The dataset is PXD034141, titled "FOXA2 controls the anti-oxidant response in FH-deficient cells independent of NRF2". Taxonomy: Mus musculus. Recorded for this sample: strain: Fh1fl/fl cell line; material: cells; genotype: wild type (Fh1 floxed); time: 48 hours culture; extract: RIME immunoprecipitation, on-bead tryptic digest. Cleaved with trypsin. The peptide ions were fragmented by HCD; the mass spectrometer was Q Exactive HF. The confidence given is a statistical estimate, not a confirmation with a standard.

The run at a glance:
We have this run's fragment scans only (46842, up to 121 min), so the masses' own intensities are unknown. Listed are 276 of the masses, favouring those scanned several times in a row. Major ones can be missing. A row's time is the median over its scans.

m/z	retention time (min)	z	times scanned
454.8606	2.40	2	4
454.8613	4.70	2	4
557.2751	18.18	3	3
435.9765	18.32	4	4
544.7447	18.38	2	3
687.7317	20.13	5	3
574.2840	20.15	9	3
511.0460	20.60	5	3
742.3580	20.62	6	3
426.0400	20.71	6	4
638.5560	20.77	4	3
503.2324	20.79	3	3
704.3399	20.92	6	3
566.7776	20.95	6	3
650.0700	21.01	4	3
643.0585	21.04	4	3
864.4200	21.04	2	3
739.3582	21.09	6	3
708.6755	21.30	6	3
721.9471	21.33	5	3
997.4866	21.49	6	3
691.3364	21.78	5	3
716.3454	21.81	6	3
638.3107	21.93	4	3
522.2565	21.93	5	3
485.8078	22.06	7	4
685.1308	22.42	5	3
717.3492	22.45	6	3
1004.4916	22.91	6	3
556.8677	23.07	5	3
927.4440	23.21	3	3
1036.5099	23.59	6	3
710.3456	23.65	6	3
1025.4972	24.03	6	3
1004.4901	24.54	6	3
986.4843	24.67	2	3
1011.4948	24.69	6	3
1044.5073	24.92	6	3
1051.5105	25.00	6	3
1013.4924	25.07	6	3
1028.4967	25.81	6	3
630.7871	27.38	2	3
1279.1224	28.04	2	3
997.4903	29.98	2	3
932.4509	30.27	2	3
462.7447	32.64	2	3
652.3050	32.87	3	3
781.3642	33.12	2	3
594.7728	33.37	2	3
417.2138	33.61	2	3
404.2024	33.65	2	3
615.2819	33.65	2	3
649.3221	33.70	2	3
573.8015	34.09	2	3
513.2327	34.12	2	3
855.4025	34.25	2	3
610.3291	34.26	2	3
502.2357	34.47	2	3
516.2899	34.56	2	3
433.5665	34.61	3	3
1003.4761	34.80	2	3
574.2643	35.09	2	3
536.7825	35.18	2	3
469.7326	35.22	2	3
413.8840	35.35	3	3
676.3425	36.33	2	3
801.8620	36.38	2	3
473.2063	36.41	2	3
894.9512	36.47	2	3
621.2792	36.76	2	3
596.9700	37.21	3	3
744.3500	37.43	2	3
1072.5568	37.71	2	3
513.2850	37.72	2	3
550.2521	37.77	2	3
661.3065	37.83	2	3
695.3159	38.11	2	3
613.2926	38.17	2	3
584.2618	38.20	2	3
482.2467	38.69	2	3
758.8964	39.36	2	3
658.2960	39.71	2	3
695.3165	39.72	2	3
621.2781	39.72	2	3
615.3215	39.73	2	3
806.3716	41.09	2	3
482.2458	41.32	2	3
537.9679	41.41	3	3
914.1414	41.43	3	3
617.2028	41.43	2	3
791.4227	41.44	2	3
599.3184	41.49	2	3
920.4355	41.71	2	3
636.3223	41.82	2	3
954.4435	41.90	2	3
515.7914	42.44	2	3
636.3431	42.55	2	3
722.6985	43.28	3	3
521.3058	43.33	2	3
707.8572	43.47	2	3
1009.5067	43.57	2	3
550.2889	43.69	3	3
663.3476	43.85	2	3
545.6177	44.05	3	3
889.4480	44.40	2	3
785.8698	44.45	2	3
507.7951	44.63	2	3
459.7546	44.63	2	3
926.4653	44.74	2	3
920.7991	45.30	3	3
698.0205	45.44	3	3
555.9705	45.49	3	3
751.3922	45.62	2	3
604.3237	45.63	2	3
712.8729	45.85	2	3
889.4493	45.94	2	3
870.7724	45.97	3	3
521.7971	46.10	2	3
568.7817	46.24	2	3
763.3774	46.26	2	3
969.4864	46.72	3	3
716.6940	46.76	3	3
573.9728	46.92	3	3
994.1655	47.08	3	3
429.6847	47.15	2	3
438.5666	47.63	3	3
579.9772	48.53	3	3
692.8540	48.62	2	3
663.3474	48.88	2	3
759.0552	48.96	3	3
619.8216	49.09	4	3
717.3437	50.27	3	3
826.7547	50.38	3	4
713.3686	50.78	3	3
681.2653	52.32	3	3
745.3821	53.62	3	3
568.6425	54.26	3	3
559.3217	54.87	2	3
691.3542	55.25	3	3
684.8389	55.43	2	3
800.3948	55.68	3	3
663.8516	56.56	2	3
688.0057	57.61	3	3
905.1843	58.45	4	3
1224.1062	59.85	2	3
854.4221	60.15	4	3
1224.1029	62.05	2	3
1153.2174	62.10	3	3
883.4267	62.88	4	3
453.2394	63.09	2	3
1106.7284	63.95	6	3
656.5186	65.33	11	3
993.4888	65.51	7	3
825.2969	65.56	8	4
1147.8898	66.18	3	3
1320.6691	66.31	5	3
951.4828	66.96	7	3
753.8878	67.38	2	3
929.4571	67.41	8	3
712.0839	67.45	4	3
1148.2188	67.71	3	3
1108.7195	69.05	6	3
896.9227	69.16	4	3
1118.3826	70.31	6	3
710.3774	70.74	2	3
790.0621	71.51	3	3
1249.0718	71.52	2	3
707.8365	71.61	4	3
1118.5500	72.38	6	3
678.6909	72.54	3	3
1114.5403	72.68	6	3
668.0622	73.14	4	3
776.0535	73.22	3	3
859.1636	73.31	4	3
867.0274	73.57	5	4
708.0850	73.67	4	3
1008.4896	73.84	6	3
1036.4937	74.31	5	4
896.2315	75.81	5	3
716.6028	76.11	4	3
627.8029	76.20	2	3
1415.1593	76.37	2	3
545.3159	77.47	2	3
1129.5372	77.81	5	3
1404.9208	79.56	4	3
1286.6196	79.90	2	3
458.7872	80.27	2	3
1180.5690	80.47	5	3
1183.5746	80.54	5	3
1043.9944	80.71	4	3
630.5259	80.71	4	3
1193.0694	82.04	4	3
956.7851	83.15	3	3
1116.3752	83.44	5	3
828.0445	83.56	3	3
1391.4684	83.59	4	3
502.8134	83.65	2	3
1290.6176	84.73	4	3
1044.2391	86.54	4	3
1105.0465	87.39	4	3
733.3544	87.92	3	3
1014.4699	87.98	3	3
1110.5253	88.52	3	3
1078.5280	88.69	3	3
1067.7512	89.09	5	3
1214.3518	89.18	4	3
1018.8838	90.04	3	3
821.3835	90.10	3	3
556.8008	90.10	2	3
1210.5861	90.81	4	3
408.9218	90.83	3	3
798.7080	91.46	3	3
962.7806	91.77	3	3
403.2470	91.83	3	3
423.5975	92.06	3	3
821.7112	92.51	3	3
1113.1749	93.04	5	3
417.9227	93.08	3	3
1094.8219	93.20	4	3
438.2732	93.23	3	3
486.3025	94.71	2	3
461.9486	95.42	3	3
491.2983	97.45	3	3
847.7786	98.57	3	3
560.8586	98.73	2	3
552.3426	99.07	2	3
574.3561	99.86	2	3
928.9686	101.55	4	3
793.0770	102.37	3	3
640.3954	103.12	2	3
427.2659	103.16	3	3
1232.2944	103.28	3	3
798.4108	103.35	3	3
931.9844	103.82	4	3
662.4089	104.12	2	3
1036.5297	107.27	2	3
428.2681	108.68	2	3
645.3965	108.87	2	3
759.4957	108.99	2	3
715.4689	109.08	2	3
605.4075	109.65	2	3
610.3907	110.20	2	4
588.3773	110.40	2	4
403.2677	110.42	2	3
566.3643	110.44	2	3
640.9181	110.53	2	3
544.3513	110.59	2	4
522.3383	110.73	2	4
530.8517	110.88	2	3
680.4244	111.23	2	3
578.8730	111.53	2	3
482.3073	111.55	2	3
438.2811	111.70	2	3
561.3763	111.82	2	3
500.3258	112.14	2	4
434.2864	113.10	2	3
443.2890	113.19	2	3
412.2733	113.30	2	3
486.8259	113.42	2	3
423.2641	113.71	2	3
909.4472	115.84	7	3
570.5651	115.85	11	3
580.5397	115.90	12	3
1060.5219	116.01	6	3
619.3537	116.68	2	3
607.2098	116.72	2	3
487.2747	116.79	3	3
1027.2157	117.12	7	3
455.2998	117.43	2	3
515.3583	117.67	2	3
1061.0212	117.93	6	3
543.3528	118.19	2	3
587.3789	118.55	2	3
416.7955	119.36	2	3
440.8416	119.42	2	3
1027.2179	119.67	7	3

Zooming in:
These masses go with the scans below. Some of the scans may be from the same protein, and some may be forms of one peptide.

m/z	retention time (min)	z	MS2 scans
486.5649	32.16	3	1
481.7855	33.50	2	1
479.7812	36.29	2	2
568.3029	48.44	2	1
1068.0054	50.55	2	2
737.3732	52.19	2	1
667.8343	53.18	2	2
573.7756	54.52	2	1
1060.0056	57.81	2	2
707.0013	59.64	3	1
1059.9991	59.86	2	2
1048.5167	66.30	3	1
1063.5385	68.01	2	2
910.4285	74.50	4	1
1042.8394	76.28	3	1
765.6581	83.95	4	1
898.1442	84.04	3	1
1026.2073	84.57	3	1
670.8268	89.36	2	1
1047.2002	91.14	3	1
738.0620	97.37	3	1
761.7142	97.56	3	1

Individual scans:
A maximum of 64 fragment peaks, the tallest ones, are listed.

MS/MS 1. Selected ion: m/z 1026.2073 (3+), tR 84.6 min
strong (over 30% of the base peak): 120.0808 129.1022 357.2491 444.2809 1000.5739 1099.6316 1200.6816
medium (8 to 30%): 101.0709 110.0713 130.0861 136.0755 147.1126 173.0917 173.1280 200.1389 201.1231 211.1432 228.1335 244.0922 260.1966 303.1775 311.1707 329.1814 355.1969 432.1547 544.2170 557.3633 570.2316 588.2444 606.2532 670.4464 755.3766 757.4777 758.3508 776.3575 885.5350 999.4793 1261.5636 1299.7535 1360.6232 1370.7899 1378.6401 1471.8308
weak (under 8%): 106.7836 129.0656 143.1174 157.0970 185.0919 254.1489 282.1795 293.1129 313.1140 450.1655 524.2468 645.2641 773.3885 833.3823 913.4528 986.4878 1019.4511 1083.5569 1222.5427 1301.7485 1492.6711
Proposed sequence: GSM(ox)GTGVGLGGFGGAGVGGITAVTVN(deam)QSLLSPLK (98%)
Fragment annotation: 101.07 Q immonium | 120.08 F immonium | 129.07 internal GA | 129.10 y1-18 | 130.09 y1-17 | 147.11 y1 | 157.10 internal GV | 173.09 internal TA | 173.13 internal VT-28 | 185.09 internal SP | 201.12 internal VT | 211.14 internal PL | 228.13 internal GLG | 244.09 internal N(deam)Q | 260.20 y2 | 311.17 internal QSL-18 | 329.18 internal QSL | 357.25 y3 | 432.15 b5-18 | 444.28 y4 | 450.17 b5 | 557.36 y5 | 588.24 b7-18 | 606.25 b7 | 645.26 b8-18 | 670.45 y6 | 757.48 y7 | 758.35 b9-18 | 776.36 b9 | 833.38 b10 | 885.54 y8 | 1000.57 y9 | 1019.45 b12-18 | 1099.63 y10 | 1200.68 y11 | 1222.54 b15 | 1261.56 b16-18 | 1299.75 y12 | 1360.62 b17-18 | 1370.79 y13 | 1378.64 b17 | 1471.83 y14 | 1492.67 b19

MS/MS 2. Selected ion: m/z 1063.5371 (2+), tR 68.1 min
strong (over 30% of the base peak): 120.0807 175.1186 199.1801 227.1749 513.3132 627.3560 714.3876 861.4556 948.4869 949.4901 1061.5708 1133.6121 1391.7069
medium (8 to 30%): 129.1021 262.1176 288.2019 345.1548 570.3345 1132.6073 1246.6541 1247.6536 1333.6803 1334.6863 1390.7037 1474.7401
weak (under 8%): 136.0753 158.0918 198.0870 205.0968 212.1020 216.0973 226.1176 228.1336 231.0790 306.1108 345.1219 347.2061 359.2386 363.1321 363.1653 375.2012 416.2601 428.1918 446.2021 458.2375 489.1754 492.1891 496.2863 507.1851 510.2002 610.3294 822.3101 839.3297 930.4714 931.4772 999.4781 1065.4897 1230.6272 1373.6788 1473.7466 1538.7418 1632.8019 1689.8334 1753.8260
Proposed sequence: LIFGGTM(ox)GSNALSFSGGPGALR (99%)
Fragment annotation: 120.08 F immonium | 158.09 y1-17 | 175.12 y1 | 198.09 internal GGT-18 | 199.18 a2 | 205.10 internal FG | 212.10 internal GGP | 216.10 internal GGT | 226.12 internal PGA | 227.17 b2 | 262.12 internal FGG | 288.20 y2 | 306.11 internal GTM(ox) | 359.24 y3 | 363.13 internal GGTM(ox) | 363.17 internal FGGT | 375.20 internal IFGG | 416.26 y4 | 496.29 y5-17 | 513.31 y5 | 570.33 y6 | 610.33 y7-17 | 627.36 y7 | 714.39 y8 | 861.46 y9 | 930.47 y10-18 | 948.49 y10 | 949.49 y10 isotope | 1061.57 y11 | 1132.61 y12 | 1246.65 y13 | 1333.68 y14 | 1373.68 y15-17 | 1390.70 y15 | 1473.75 y16-64

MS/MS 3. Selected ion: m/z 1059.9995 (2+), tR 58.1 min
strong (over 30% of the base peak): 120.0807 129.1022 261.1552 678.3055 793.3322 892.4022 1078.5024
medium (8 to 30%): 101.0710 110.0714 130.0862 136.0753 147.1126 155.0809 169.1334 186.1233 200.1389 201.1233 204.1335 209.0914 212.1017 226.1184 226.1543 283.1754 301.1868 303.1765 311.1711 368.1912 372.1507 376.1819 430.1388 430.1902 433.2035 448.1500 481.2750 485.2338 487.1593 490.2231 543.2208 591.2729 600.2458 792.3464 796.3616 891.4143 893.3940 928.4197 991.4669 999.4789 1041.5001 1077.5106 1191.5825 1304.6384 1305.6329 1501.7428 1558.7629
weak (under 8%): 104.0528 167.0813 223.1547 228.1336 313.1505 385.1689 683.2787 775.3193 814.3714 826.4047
Proposed sequence: LSGDGMGPVNISVVN(deam)STGGN(deam)GGK (95%)
Fragment annotation: 104.05 M immonium | 129.10 y1-18 | 130.09 y1-17 | 147.11 y1 | 155.08 internal GP | 186.12 y2-18 | 200.14 internal NI-28 | 201.12 b2 | 204.13 y2 | 228.13 internal NI | 261.16 y3 | 311.17 internal PVN | 368.19 internal GPVN | 376.18 y4 | 430.19 b5 | 433.20 y5 | 490.22 y6 | 543.22 b6-18 | 591.27 y7 | 600.25 b7-18 | 678.31 y8 | 775.32 y9-18 | 793.33 y9 | 796.36 b9-18 | 814.37 b9 | 892.40 y10 | 928.42 b10 | 991.47 y11 | 1041.50 b11 | 1078.50 y12 | 1191.58 y13 | 1305.63 y14 | 1501.74 y16 | 1558.76 y17

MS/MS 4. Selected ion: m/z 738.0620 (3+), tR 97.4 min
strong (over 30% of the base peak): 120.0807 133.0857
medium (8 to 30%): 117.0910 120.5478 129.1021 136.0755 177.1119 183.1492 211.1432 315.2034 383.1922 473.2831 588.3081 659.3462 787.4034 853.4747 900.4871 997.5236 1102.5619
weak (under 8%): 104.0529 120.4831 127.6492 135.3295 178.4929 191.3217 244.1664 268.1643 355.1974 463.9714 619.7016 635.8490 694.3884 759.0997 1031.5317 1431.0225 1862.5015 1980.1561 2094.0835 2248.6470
Proposed sequence: GSPLGDIPIFIAMIQAN(deam)GVAAR (90%)
Fragment annotation: 104.05 M immonium | 120.08 F immonium | 268.16 internal PLG | 355.20 b4 | 383.19 internal PLGD | 473.28 y5 | 588.31 y6 | 659.35 y7 | 787.40 y8 | 900.49 y9 | 997.52 b10 | 1031.53 y10 | 1102.56 y11

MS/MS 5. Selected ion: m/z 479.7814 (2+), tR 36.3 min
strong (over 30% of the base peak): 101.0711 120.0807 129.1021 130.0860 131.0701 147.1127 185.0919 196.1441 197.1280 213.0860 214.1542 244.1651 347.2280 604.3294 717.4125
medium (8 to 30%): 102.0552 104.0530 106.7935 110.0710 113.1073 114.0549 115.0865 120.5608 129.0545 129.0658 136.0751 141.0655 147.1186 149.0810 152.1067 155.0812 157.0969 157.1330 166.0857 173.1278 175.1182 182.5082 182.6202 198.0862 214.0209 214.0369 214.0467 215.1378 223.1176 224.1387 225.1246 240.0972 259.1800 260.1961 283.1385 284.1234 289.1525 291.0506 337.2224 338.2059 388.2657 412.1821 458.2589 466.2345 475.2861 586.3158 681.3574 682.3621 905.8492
Proposed sequence: QLLEQSLK (99%)
Fragment annotation: 101.07 a1 | 102.06 E immonium | 129.10 y1-18 | 130.09 y1-17 | 147.11 y1 | 214.15 a2 | 224.14 b2-18 | 225.12 b2-17 | 260.20 y2 | 337.22 b3-18 | 338.21 b3-17 | 347.23 y3 | 458.26 y4-17 | 475.29 y4 | 586.32 y5-18 | 604.33 y5 | 681.36 b6-18 | 717.41 y6

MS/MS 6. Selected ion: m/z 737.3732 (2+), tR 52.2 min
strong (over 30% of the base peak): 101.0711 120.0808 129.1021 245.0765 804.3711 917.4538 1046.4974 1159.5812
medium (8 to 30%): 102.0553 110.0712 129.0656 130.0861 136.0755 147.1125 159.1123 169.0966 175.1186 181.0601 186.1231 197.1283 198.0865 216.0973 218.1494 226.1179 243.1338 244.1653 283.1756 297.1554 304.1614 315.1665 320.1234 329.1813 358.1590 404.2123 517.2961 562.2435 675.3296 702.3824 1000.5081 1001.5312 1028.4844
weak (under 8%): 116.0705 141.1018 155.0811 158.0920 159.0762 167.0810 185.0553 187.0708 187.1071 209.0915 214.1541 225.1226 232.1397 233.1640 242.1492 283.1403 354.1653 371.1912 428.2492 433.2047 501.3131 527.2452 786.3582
Proposed sequence: VSQLEIELEEER (99%)
Fragment annotation: 101.07 Q immonium | 102.06 E immonium | 158.09 y1-17 | 159.11 a2 | 169.10 b2-18 | 175.12 y1 | 187.11 b2 | 297.16 b3-18 | 304.16 y2 | 315.17 b3 | 329.18 internal SQL | 371.19 internal QLE | 428.25 b4 | 433.20 y3 | 562.24 y4 | 675.33 y5 | 786.36 y6-18 | 804.37 y6 | 917.45 y7 | 1028.48 y8-18 | 1046.50 y8 | 1159.58 y9

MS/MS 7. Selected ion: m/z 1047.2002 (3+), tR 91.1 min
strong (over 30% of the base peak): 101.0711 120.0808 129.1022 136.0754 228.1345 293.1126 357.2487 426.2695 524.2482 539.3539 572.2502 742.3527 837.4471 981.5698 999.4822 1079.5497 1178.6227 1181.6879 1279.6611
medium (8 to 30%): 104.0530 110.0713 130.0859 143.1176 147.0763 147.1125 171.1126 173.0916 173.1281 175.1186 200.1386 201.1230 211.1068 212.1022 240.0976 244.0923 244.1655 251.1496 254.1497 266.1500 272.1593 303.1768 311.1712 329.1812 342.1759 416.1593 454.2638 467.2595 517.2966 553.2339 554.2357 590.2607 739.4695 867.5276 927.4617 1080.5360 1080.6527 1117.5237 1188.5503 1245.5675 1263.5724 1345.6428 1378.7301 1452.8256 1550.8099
Proposed sequence: GSMGTGVGLGGFGGAGVGGITAVTVNQSLLS(ph)PLK (90%)
Fragment annotation: 101.07 Q immonium | 104.05 M immonium | 120.08 F immonium | 129.10 y1-18 | 130.09 y1-17 | 143.12 internal GL-28 | 147.11 y1 | 171.11 internal GL | 173.09 internal TA | 173.13 internal VT-28 | 201.12 internal VT | 228.13 internal GLG | 254.15 internal GIT-18 | 272.16 internal GIT | 311.17 internal QSL-18 | 329.18 internal QSL | 342.18 internal VNQ | 357.25 y3 | 416.16 b5-18 | 426.27 y4-98 | 524.25 y4 | 539.35 y5-98 | 572.25 b7-18 | 590.26 b7 | 739.47 y7-98 | 742.35 b9-18 | 837.45 y7 | 867.53 y8-98 | 981.57 y9-98 | 1079.55 y9 | 1080.65 y10-98 | 1178.62 y10 | 1181.69 y11-98 | 1188.55 b15-18 | 1245.57 b16-18 | 1263.57 b16 | 1279.66 y11 | 1378.73 y12 | 1452.83 y14-98 | 1550.81 y14

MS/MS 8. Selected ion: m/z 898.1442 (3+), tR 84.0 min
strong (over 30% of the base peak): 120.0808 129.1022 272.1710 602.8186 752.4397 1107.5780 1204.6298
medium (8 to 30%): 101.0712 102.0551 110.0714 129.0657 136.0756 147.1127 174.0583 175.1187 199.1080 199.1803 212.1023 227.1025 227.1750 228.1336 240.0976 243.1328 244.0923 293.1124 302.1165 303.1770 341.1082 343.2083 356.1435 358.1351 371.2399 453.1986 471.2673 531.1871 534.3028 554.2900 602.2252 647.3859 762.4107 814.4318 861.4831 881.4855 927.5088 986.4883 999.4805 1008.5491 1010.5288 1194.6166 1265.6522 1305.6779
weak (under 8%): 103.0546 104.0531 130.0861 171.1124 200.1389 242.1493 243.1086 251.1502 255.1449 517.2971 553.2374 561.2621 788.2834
Proposed sequence: LLVGSTDQLLEAFTPPEEPALQPAR (90%); LLVGSTDQLLEAFTPPEEPALQAPR (5%)
Fragment annotation (top candidate): 101.07 Q immonium | 102.06 E immonium | 120.08 F immonium | 171.11 internal TP-28 | 175.12 y1 | 199.11 internal TP | 199.18 a2 | 227.10 internal PE | 227.18 b2 | 242.15 internal QL | 243.13 internal LE | 244.09 internal DQ | 343.21 y3 | 356.14 internal PEE | 453.20 internal PPEE | 471.27 y4 | 554.29 y10^2 | 602.82 y11^2 | 752.44 y7 | 814.43 b8 | 881.49 y8 | 927.51 b9 | 1010.53 y9 | 1107.58 y10 | 1204.63 y11 | 1305.68 y12

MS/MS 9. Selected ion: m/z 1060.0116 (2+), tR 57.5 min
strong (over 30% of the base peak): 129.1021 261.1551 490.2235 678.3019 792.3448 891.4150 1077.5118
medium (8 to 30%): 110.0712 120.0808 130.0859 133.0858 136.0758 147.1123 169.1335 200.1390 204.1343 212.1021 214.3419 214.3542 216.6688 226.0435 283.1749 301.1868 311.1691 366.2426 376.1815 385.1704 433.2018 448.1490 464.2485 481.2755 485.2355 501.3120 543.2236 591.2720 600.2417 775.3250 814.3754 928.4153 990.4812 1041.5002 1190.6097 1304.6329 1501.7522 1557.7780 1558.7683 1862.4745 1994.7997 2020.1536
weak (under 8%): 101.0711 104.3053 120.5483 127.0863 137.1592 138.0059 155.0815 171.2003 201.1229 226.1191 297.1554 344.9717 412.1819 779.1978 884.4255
Proposed sequence: LSGDGMGPVNISVVNSTGGN(deam)GGK selected as M+1 (90%)
Fragment annotation: 127.09 internal GP-28 | 129.10 y1-18 | 130.09 y1-17 | 147.11 y1 | 155.08 internal GP | 201.12 b2 | 204.13 y2 | 261.16 y3 | 311.17 internal PVN | 376.18 y4 | 412.18 b5-18 | 433.20 y5 | 490.22 y6 | 543.22 b6-18 | 591.27 y7 | 600.24 b7-18 | 678.30 y8 | 775.33 y9-17 | 792.34 y9 | 814.38 b9 | 891.42 y10 | 928.42 b10 | 990.48 y11 | 1041.50 b11 | 1077.51 y12 | 1304.63 y14 | 1557.78 y17 | 1558.77 y17 isotope

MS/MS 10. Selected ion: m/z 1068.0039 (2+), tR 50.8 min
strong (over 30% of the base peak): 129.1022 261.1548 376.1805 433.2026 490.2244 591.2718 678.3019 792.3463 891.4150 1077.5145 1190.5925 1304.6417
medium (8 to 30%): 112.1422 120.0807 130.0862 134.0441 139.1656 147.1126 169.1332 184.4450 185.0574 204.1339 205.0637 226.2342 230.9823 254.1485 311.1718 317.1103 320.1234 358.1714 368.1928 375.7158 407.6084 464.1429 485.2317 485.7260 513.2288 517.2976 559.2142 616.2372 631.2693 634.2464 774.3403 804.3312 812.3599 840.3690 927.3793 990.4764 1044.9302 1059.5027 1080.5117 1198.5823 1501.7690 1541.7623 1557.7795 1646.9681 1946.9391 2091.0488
Proposed sequence: LSGDGM(ox)GPVNISVVNSTGGN(deam)GGK selected as M+1 (90%)
Fragment annotation: 129.10 y1-18 | 130.09 y1-17 | 147.11 y1 | 204.13 y2 | 205.06 internal GM(ox) | 254.15 internal GPV | 261.15 y3 | 311.17 internal PVN | 317.11 internal SGDG | 358.17 y4-18 | 368.19 internal GPVN | 376.18 y4 | 433.20 y5 | 490.22 y6 | 513.23 b6-64 | 559.21 b6-18 | 591.27 y7 | 616.24 b7-18 | 634.25 b7 | 678.30 y8 | 774.34 y9-18 | 792.35 y9 | 812.36 b9-18 | 891.42 y10 | 927.38 b10-17 | 990.48 y11 | 1059.50 y12-18 | 1077.51 y12 | 1190.59 y13 | 1304.64 y14 | 1557.78 y17

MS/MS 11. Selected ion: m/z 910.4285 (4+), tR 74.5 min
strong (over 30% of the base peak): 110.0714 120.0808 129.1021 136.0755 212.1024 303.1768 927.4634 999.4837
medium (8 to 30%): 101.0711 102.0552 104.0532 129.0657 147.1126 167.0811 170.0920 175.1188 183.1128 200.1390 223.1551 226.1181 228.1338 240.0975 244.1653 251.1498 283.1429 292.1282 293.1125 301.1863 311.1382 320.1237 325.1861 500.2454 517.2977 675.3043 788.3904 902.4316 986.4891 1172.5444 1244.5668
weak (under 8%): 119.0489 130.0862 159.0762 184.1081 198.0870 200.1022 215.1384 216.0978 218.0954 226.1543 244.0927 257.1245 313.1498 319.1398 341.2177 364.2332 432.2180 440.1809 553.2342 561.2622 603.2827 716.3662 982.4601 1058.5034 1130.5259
Proposed sequence: unassigned

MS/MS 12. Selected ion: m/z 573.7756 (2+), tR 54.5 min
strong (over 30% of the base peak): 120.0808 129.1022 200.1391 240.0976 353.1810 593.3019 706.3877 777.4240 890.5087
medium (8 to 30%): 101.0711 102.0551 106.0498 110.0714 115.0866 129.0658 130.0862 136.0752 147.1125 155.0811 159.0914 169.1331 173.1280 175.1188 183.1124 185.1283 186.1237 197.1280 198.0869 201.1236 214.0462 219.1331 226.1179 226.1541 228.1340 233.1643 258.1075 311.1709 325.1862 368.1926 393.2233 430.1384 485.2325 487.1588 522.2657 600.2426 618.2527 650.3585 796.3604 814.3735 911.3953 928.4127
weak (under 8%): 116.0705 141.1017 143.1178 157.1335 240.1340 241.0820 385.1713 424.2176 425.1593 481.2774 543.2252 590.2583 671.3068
Compared with scan 3, the neutral mass is about 972.45 Da lighter. The peaks in common include scan 3's b2, b9 and b10. Shifted by that mass: scan 3's y12 to 106.05 (y1 here), y13 to 219.13 (y2 here).
Proposed sequence: LSGDGMGPVNIS (90%)
Fragment annotation: 106.05 y1 | 173.13 a2 | 183.11 b2-18 | 201.12 b2 | 219.13 y2 | 240.13 b3-18 | 543.23 b6-18 | 590.26 a7 | 600.24 b7-18 | 618.25 b7 | 796.36 b9-18 | 814.37 b9 | 911.40 b10-17 | 928.41 b10

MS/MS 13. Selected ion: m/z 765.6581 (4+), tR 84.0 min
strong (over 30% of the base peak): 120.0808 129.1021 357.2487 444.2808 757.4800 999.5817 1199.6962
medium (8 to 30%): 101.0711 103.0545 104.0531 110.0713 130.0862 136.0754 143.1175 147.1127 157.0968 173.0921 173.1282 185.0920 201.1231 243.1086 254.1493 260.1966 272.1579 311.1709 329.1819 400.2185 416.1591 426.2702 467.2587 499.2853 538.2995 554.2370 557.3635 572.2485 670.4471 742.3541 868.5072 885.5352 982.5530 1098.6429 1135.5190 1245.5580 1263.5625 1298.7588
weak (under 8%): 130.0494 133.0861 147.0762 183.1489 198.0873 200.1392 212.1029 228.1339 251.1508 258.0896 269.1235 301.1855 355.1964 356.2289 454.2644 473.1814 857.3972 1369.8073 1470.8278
Relative to scan 7, this peptide measures about 79.98 Da lighter. Shared peaks include that scan's b16, y1 and y3. Shifted by that mass: scan 7's y4 to 444.28, y7 to 757.48, y9 to 999.58, y10 to 1098.64, y11 to 1199.70.
Proposed sequence: GSMGTGVGLGGFGGAGVGGITAVTVNQSLLSPLK (90%)
Fragment annotation: 101.07 Q immonium | 104.05 M immonium | 120.08 F immonium | 129.10 y1-18 | 130.09 y1-17 | 147.11 y1 | 157.10 internal GV | 173.09 internal TA | 173.13 internal VT-28 | 185.09 internal SP | 201.12 internal VT | 228.13 internal GLG | 243.11 internal NQ | 254.15 internal GIT-18 | 258.09 b3-18 | 260.20 y2 | 272.16 internal GIT | 311.17 internal QSL-18 | 329.18 internal QSL | 357.25 y3 | 416.16 b5-18 | 426.27 y4-18 | 444.28 y4 | 473.18 b6-18 | 557.36 y5 | 572.25 b7-18 | 670.45 y6 | 742.35 b9-18 | 757.48 y7 | 868.51 y8-17 | 885.54 y8 | 982.55 y9-17 | 999.58 y9 | 1098.64 y10 | 1135.52 b14 | 1199.70 y11 | 1245.56 b16-18 | 1263.56 b16 | 1298.76 y12 | 1369.81 y13

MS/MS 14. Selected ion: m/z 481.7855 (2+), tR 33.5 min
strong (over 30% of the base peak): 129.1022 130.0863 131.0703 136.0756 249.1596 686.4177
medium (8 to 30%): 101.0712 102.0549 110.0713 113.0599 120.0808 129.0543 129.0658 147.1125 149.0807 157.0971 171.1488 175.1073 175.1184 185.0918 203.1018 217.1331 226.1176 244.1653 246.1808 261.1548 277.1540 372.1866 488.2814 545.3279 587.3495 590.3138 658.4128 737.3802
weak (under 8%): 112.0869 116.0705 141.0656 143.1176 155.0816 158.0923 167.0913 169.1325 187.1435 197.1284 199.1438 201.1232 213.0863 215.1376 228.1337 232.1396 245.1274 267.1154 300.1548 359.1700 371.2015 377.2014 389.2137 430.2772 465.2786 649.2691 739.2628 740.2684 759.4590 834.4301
Proposed sequence: YIVVVQNK (99%)
Fragment annotation: 101.07 Q immonium | 129.10 y1-18 | 130.09 y1-17 | 136.08 Y immonium | 147.11 y1 | 249.16 a2 | 261.15 y2 | 277.15 b2 | 371.20 y3-18 | 372.19 y3-17 | 389.21 y3 | 488.28 y4 | 587.35 y5 | 686.42 y6

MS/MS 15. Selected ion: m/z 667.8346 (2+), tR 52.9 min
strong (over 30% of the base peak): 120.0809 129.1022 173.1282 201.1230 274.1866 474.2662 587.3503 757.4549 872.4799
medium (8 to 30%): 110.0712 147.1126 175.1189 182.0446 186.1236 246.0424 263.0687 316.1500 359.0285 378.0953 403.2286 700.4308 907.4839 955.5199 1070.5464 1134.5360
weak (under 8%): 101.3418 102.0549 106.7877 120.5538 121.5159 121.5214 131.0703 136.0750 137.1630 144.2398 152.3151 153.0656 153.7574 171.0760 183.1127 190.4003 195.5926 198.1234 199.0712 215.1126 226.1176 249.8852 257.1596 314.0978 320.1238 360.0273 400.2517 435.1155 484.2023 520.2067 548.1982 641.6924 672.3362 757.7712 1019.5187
Proposed sequence: SLDM(ox)DGIIAEVR (99%)
Fragment annotation: 102.05 E immonium | 173.13 a2 | 175.12 y1 | 183.11 b2-18 | 201.12 b2 | 257.16 y2-17 | 263.07 internal DM(ox) | 274.19 y2 | 316.15 b3 | 378.10 internal DM(ox)D | 403.23 y3 | 435.12 internal DM(ox)DG | 474.27 y4 | 587.35 y5 | 700.43 y6 | 757.45 y7 | 872.48 y8 | 955.52 y9-64 | 1019.52 y9 | 1070.55 y10-64 | 1134.54 y10

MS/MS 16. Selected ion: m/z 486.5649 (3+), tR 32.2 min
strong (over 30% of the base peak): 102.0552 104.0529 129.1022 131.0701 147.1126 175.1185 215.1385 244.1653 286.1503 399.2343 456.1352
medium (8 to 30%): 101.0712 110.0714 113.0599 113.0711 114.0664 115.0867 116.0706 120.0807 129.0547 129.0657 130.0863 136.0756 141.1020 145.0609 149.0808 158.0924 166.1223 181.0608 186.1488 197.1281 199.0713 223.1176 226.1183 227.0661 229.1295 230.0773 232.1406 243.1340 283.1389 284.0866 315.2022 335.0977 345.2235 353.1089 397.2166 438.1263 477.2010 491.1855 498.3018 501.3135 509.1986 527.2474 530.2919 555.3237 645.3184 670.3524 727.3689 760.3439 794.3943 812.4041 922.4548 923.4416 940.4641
Proposed sequence: LESGMQNMS(-h2o)IHTK (80%)
Fragment annotation: 101.07 Q immonium | 102.06 E immonium | 104.05 M immonium | 110.07 H immonium | 116.07 y2-17^2 | 129.10 y1-18 | 130.09 y1-17 | 147.11 y1 | 215.14 a2 | 243.13 b2 | 498.30 y4 | 527.25 y9-18^2 | 794.39 y7-18 | 812.40 y7 | 922.45 y8-18 | 923.44 y8-17 | 940.46 y8

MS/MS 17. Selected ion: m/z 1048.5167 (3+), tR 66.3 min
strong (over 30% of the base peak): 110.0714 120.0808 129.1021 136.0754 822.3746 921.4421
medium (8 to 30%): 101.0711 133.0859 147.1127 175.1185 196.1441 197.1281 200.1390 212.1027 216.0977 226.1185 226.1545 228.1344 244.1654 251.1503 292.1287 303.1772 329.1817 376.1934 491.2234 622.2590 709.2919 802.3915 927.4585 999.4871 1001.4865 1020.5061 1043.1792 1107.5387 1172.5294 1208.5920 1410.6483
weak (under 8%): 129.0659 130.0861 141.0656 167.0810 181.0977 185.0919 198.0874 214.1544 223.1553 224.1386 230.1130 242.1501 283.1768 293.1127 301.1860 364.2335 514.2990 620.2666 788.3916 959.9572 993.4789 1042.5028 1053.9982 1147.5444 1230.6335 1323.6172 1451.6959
Proposed sequence: QIHEEEIRELQSQISDTSVVLSMDNSR (99%)
Fragment annotation: 101.07 a1 | 110.07 H immonium | 175.12 y1 | 214.15 a2 | 224.14 b2-18 | 242.15 b2 | 329.18 internal LQS | 376.19 y3 | 491.22 y4 | 620.27 b5-17 | 622.26 y5 | 709.29 y6 | 802.39 b13-17^2 | 822.37 y7 | 921.44 y8 | 959.96 b16-17^2 | 1020.51 y9 | 1042.50 precursor-18^3 | 1054.00 b18-17^2 | 1107.54 y10 | 1147.54 b9-17 | 1208.59 y11 | 1323.62 y12 | 1410.65 y13 | 1451.70 y25^2

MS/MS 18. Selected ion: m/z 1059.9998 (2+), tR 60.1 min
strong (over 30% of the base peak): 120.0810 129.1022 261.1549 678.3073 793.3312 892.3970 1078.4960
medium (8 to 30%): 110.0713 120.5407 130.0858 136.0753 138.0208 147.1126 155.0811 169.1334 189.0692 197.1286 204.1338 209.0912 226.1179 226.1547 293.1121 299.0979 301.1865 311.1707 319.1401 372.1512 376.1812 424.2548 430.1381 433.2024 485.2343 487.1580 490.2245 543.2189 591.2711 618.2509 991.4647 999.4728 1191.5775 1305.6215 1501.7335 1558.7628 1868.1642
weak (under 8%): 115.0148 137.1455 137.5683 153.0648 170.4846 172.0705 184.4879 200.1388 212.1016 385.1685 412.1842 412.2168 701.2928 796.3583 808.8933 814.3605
The same precursor as scan 3, but 2 min later. Recurring here: that scan's y9, y10, y11, y12, y13, y14, y16 and y17.
Proposed sequence: LSGDGMGPVNISVVN(deam)STGGN(deam)GGK (99%)
Fragment annotation: 129.10 y1-18 | 130.09 y1-17 | 147.11 y1 | 155.08 internal GP | 169.13 internal PV-28 | 189.07 internal GM | 197.13 internal PV | 204.13 y2 | 261.15 y3 | 311.17 internal PVN | 376.18 y4 | 412.18 b5-18 | 424.25 internal PVNI | 433.20 y5 | 490.22 y6 | 543.22 b6-18 | 591.27 y7 | 618.25 b7 | 678.31 y8 | 793.33 y9 | 796.36 b9-18 | 892.40 y10 | 991.46 y11 | 1078.50 y12 | 1191.58 y13 | 1305.62 y14 | 1501.73 y16 | 1558.76 y17

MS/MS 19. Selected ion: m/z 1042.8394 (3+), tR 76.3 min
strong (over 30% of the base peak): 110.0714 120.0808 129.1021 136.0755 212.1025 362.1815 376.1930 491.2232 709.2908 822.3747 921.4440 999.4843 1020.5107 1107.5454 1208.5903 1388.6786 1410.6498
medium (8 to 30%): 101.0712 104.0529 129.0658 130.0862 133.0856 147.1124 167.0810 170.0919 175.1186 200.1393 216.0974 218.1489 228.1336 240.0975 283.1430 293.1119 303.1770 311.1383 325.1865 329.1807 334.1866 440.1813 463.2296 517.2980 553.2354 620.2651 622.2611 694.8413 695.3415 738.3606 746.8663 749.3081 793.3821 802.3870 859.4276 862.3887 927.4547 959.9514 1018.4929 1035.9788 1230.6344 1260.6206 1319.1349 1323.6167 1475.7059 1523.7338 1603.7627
Relative to scan 17, the neutral mass is about 17.03 Da lighter. Shared peaks include scan 17's y6, y7, y8, y9, y10, y11, y12 and y13.
Proposed sequence: (pyro)-QIHEEEIRELQSQISDTSVVLSMDNSR (99%)
Fragment annotation: 101.07 Q immonium | 104.05 M immonium | 110.07 H immonium | 175.12 y1 | 216.10 internal QS | 329.18 internal LQS | 334.19 a3 | 362.18 b3 | 376.19 y3 | 463.23 a4 | 491.22 b4 | 620.27 b5 | 622.26 y5 | 694.84 b11^2 | 695.34 b11^2 isotope | 709.29 y6 | 738.36 b12^2 | 749.31 b6 | 793.38 b13-18^2 | 802.39 b13^2 | 822.37 y7 | 862.39 b7 | 921.44 y8 | 959.95 b16^2 | 1018.49 b8 | 1020.51 y9 | 1107.55 y10 | 1208.59 y11 | 1260.62 b10 | 1323.62 y12 | 1388.68 b11 | 1410.65 y13 | 1475.71 b12 | 1523.73 y14 | 1603.76 b13

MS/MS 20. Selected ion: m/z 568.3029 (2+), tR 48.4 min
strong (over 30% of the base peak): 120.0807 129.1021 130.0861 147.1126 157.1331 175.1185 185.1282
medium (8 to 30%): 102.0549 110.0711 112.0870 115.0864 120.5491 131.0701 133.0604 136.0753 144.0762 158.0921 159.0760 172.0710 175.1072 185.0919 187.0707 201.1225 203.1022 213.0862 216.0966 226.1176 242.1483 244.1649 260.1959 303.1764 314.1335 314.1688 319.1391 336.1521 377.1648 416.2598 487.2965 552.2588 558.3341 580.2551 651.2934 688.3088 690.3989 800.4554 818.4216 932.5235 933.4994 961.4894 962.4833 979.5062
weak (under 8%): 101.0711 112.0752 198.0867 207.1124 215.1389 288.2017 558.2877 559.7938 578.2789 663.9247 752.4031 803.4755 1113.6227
Proposed sequence: LAELEAALQR and a sodium ion in place of a proton (+21.982 Da), position not fixed by the fragments (90%)
Fragment annotation: 101.07 Q immonium | 102.05 E immonium | 112.09 R-17 immonium | 157.13 a2 | 158.09 y1-17 | 175.12 y1 | 185.13 b2 | 303.18 y2 | 314.17 internal LEA | 336.15 b3 | 416.26 y3 | 487.30 y4 | 558.33 y5 | 559.79 precursor-17^2 | 578.28 b5 | 800.46 y7 | 933.50 a9 | 961.49 b9

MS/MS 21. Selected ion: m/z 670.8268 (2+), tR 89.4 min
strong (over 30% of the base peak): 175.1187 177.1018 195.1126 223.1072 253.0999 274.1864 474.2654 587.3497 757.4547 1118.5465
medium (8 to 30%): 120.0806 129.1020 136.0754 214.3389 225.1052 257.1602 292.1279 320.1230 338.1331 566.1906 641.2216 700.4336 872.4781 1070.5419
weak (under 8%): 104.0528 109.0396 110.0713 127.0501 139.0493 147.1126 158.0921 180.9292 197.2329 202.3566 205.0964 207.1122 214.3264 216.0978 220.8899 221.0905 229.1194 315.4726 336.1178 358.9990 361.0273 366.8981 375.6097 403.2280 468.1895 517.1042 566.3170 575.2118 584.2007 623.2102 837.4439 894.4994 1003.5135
Proposed sequence: unassigned

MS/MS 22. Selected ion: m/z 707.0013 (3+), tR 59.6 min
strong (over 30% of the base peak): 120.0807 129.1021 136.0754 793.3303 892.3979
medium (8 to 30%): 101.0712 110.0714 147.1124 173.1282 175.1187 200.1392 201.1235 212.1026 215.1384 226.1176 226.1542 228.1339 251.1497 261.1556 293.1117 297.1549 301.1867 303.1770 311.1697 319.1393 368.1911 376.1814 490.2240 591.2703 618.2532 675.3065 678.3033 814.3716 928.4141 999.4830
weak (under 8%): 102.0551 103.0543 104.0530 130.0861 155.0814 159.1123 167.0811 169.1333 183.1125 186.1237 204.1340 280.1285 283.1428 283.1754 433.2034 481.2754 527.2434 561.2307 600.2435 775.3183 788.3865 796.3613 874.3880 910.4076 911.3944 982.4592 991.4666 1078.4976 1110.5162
Same neutral mass as scan 3, in a different charge state, but 2 min later. The peaks in common include that scan's y5, y6, y7, y8, y9, y10, y11 and y12.
Proposed sequence: LSGDGMGPVNISVVN(deam)STGGN(deam)GGK (99%)
Fragment annotation: 104.05 M immonium | 129.10 y1-18 | 130.09 y1-17 | 147.11 y1 | 155.08 internal GP | 173.13 a2 | 183.11 b2-18 | 186.12 y2-18 | 200.14 internal NI-28 | 201.12 b2 | 204.13 y2 | 228.13 internal NI | 261.16 y3 | 311.17 internal PVN | 368.19 internal GPVN | 376.18 y4 | 433.20 y5 | 490.22 y6 | 561.23 b6 | 591.27 y7 | 600.24 b7-18 | 618.25 b7 | 678.30 y8 | 775.32 y9-18 | 793.33 y9 | 796.36 b9-18 | 814.37 b9 | 874.39 y10-18 | 892.40 y10 | 910.41 b10-18 | 911.39 b10-17 | 928.41 b10 | 991.47 y11 | 1078.50 y12 | 1110.52 b12-18

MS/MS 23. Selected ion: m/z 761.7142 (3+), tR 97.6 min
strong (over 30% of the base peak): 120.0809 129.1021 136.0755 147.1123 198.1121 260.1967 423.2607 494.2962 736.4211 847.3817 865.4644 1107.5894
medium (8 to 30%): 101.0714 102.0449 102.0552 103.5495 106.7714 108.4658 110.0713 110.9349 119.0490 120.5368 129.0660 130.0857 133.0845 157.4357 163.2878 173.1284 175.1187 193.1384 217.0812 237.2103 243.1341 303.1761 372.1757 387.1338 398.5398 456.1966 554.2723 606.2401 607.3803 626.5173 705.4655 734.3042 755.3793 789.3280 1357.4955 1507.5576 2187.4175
Proposed sequence: KTDLEM(ox)QIESLNEELAYLK (90%)
Fragment annotation: 101.07 Q immonium | 102.06 E immonium | 129.10 y1-18 | 130.09 y1-17 | 136.08 Y immonium | 147.11 y1 | 260.20 y2 | 372.18 internal EEL | 423.26 y3 | 494.30 y4 | 607.38 y5 | 736.42 y6 | 865.46 y7

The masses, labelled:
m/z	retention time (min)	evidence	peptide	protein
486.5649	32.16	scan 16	LESGMQNMS(-h2o)IHTK (uncertain)	Krt8 (or a close relative), if the peptide is right
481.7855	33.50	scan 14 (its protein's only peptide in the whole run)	YIVVVQNK	Pak1ip1 (rests on one peptide)
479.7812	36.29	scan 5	QLLEQSLK	Cgnl1
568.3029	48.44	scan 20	LAELEAALQR + a sodium ion in place of a proton (+21.982 Da) (site open)	Krt8 (or a close relative)
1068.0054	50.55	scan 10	LSGDGM(ox)GPVNISVVNSTGGN(deam)GGK selected as M+1	Krt7 (or a close relative)
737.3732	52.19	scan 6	VSQLEIELEEER	Cgnl1
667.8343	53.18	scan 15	SLDM(ox)DGIIAEVR	Krt8 (or a close relative)
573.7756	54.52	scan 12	LSGDGMGPVNIS	Krt7 (or a close relative)
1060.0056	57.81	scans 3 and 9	LSGDGMGPVNISVVN(deam)STGGN(deam)GGK	Krt7 (or a close relative)
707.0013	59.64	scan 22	LSGDGMGPVNISVVN(deam)STGGN(deam)GGK	Krt7 (or a close relative)
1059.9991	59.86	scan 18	LSGDGMGPVNISVVN(deam)STGGN(deam)GGK	Krt7 (or a close relative)
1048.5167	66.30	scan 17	QIHEEEIRELQSQISDTSVVLSMDNSR	Krt8 (or a close relative)
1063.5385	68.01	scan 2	LIFGGTM(ox)GSNALSFSGGPGALR	Krt7 (or a close relative)
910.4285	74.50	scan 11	no label	-
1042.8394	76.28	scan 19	(pyro)-QIHEEEIRELQSQISDTSVVLSMDNSR	Krt8 (or a close relative)
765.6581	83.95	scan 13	GSMGTGVGLGGFGGAGVGGITAVTVNQSLLSPLK	Krt8 (or a close relative)
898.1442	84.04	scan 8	LLVGSTDQLLEAFTPPEEPALQPAR	Bop1
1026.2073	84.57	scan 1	GSM(ox)GTGVGLGGFGGAGVGGITAVTVN(deam)QSLLSPLK	Krt8 (or a close relative)
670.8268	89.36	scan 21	no label	-
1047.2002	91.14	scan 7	GSMGTGVGLGGFGGAGVGGITAVTVNQSLLS(ph)PLK	Krt8 (or a close relative)
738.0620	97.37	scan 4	GSPLGDIPIFIAMIQAN(deam)GVAAR	Patj
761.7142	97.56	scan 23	KTDLEM(ox)QIESLNEELAYLK	Krt13 (or a close relative), a contaminant

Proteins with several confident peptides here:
- Scans 1, 7, 13, 15, 17, 19 and 20: 4 peptides of Keratin, type II cytoskeletal 8 (Krt8, P11679). These scans cover residues 50-83, 232-270 and 359-368 of its 490 residues. Scan 16 may belong here too.
- Scans 2, 3, 9, 10, 12, 18 and 22: 3 peptides of Keratin, type II cytoskeletal 7 (Krt7, Q9DCV7). These scans cover residues 397-441 of its 457 residues.
- Scans 5 and 6: 2 peptides of Cingulin-like protein 1 (Cgnl1, Q6AW69). These scans cover residues 1032-1039 and 1066-1077 of its 1297 residues.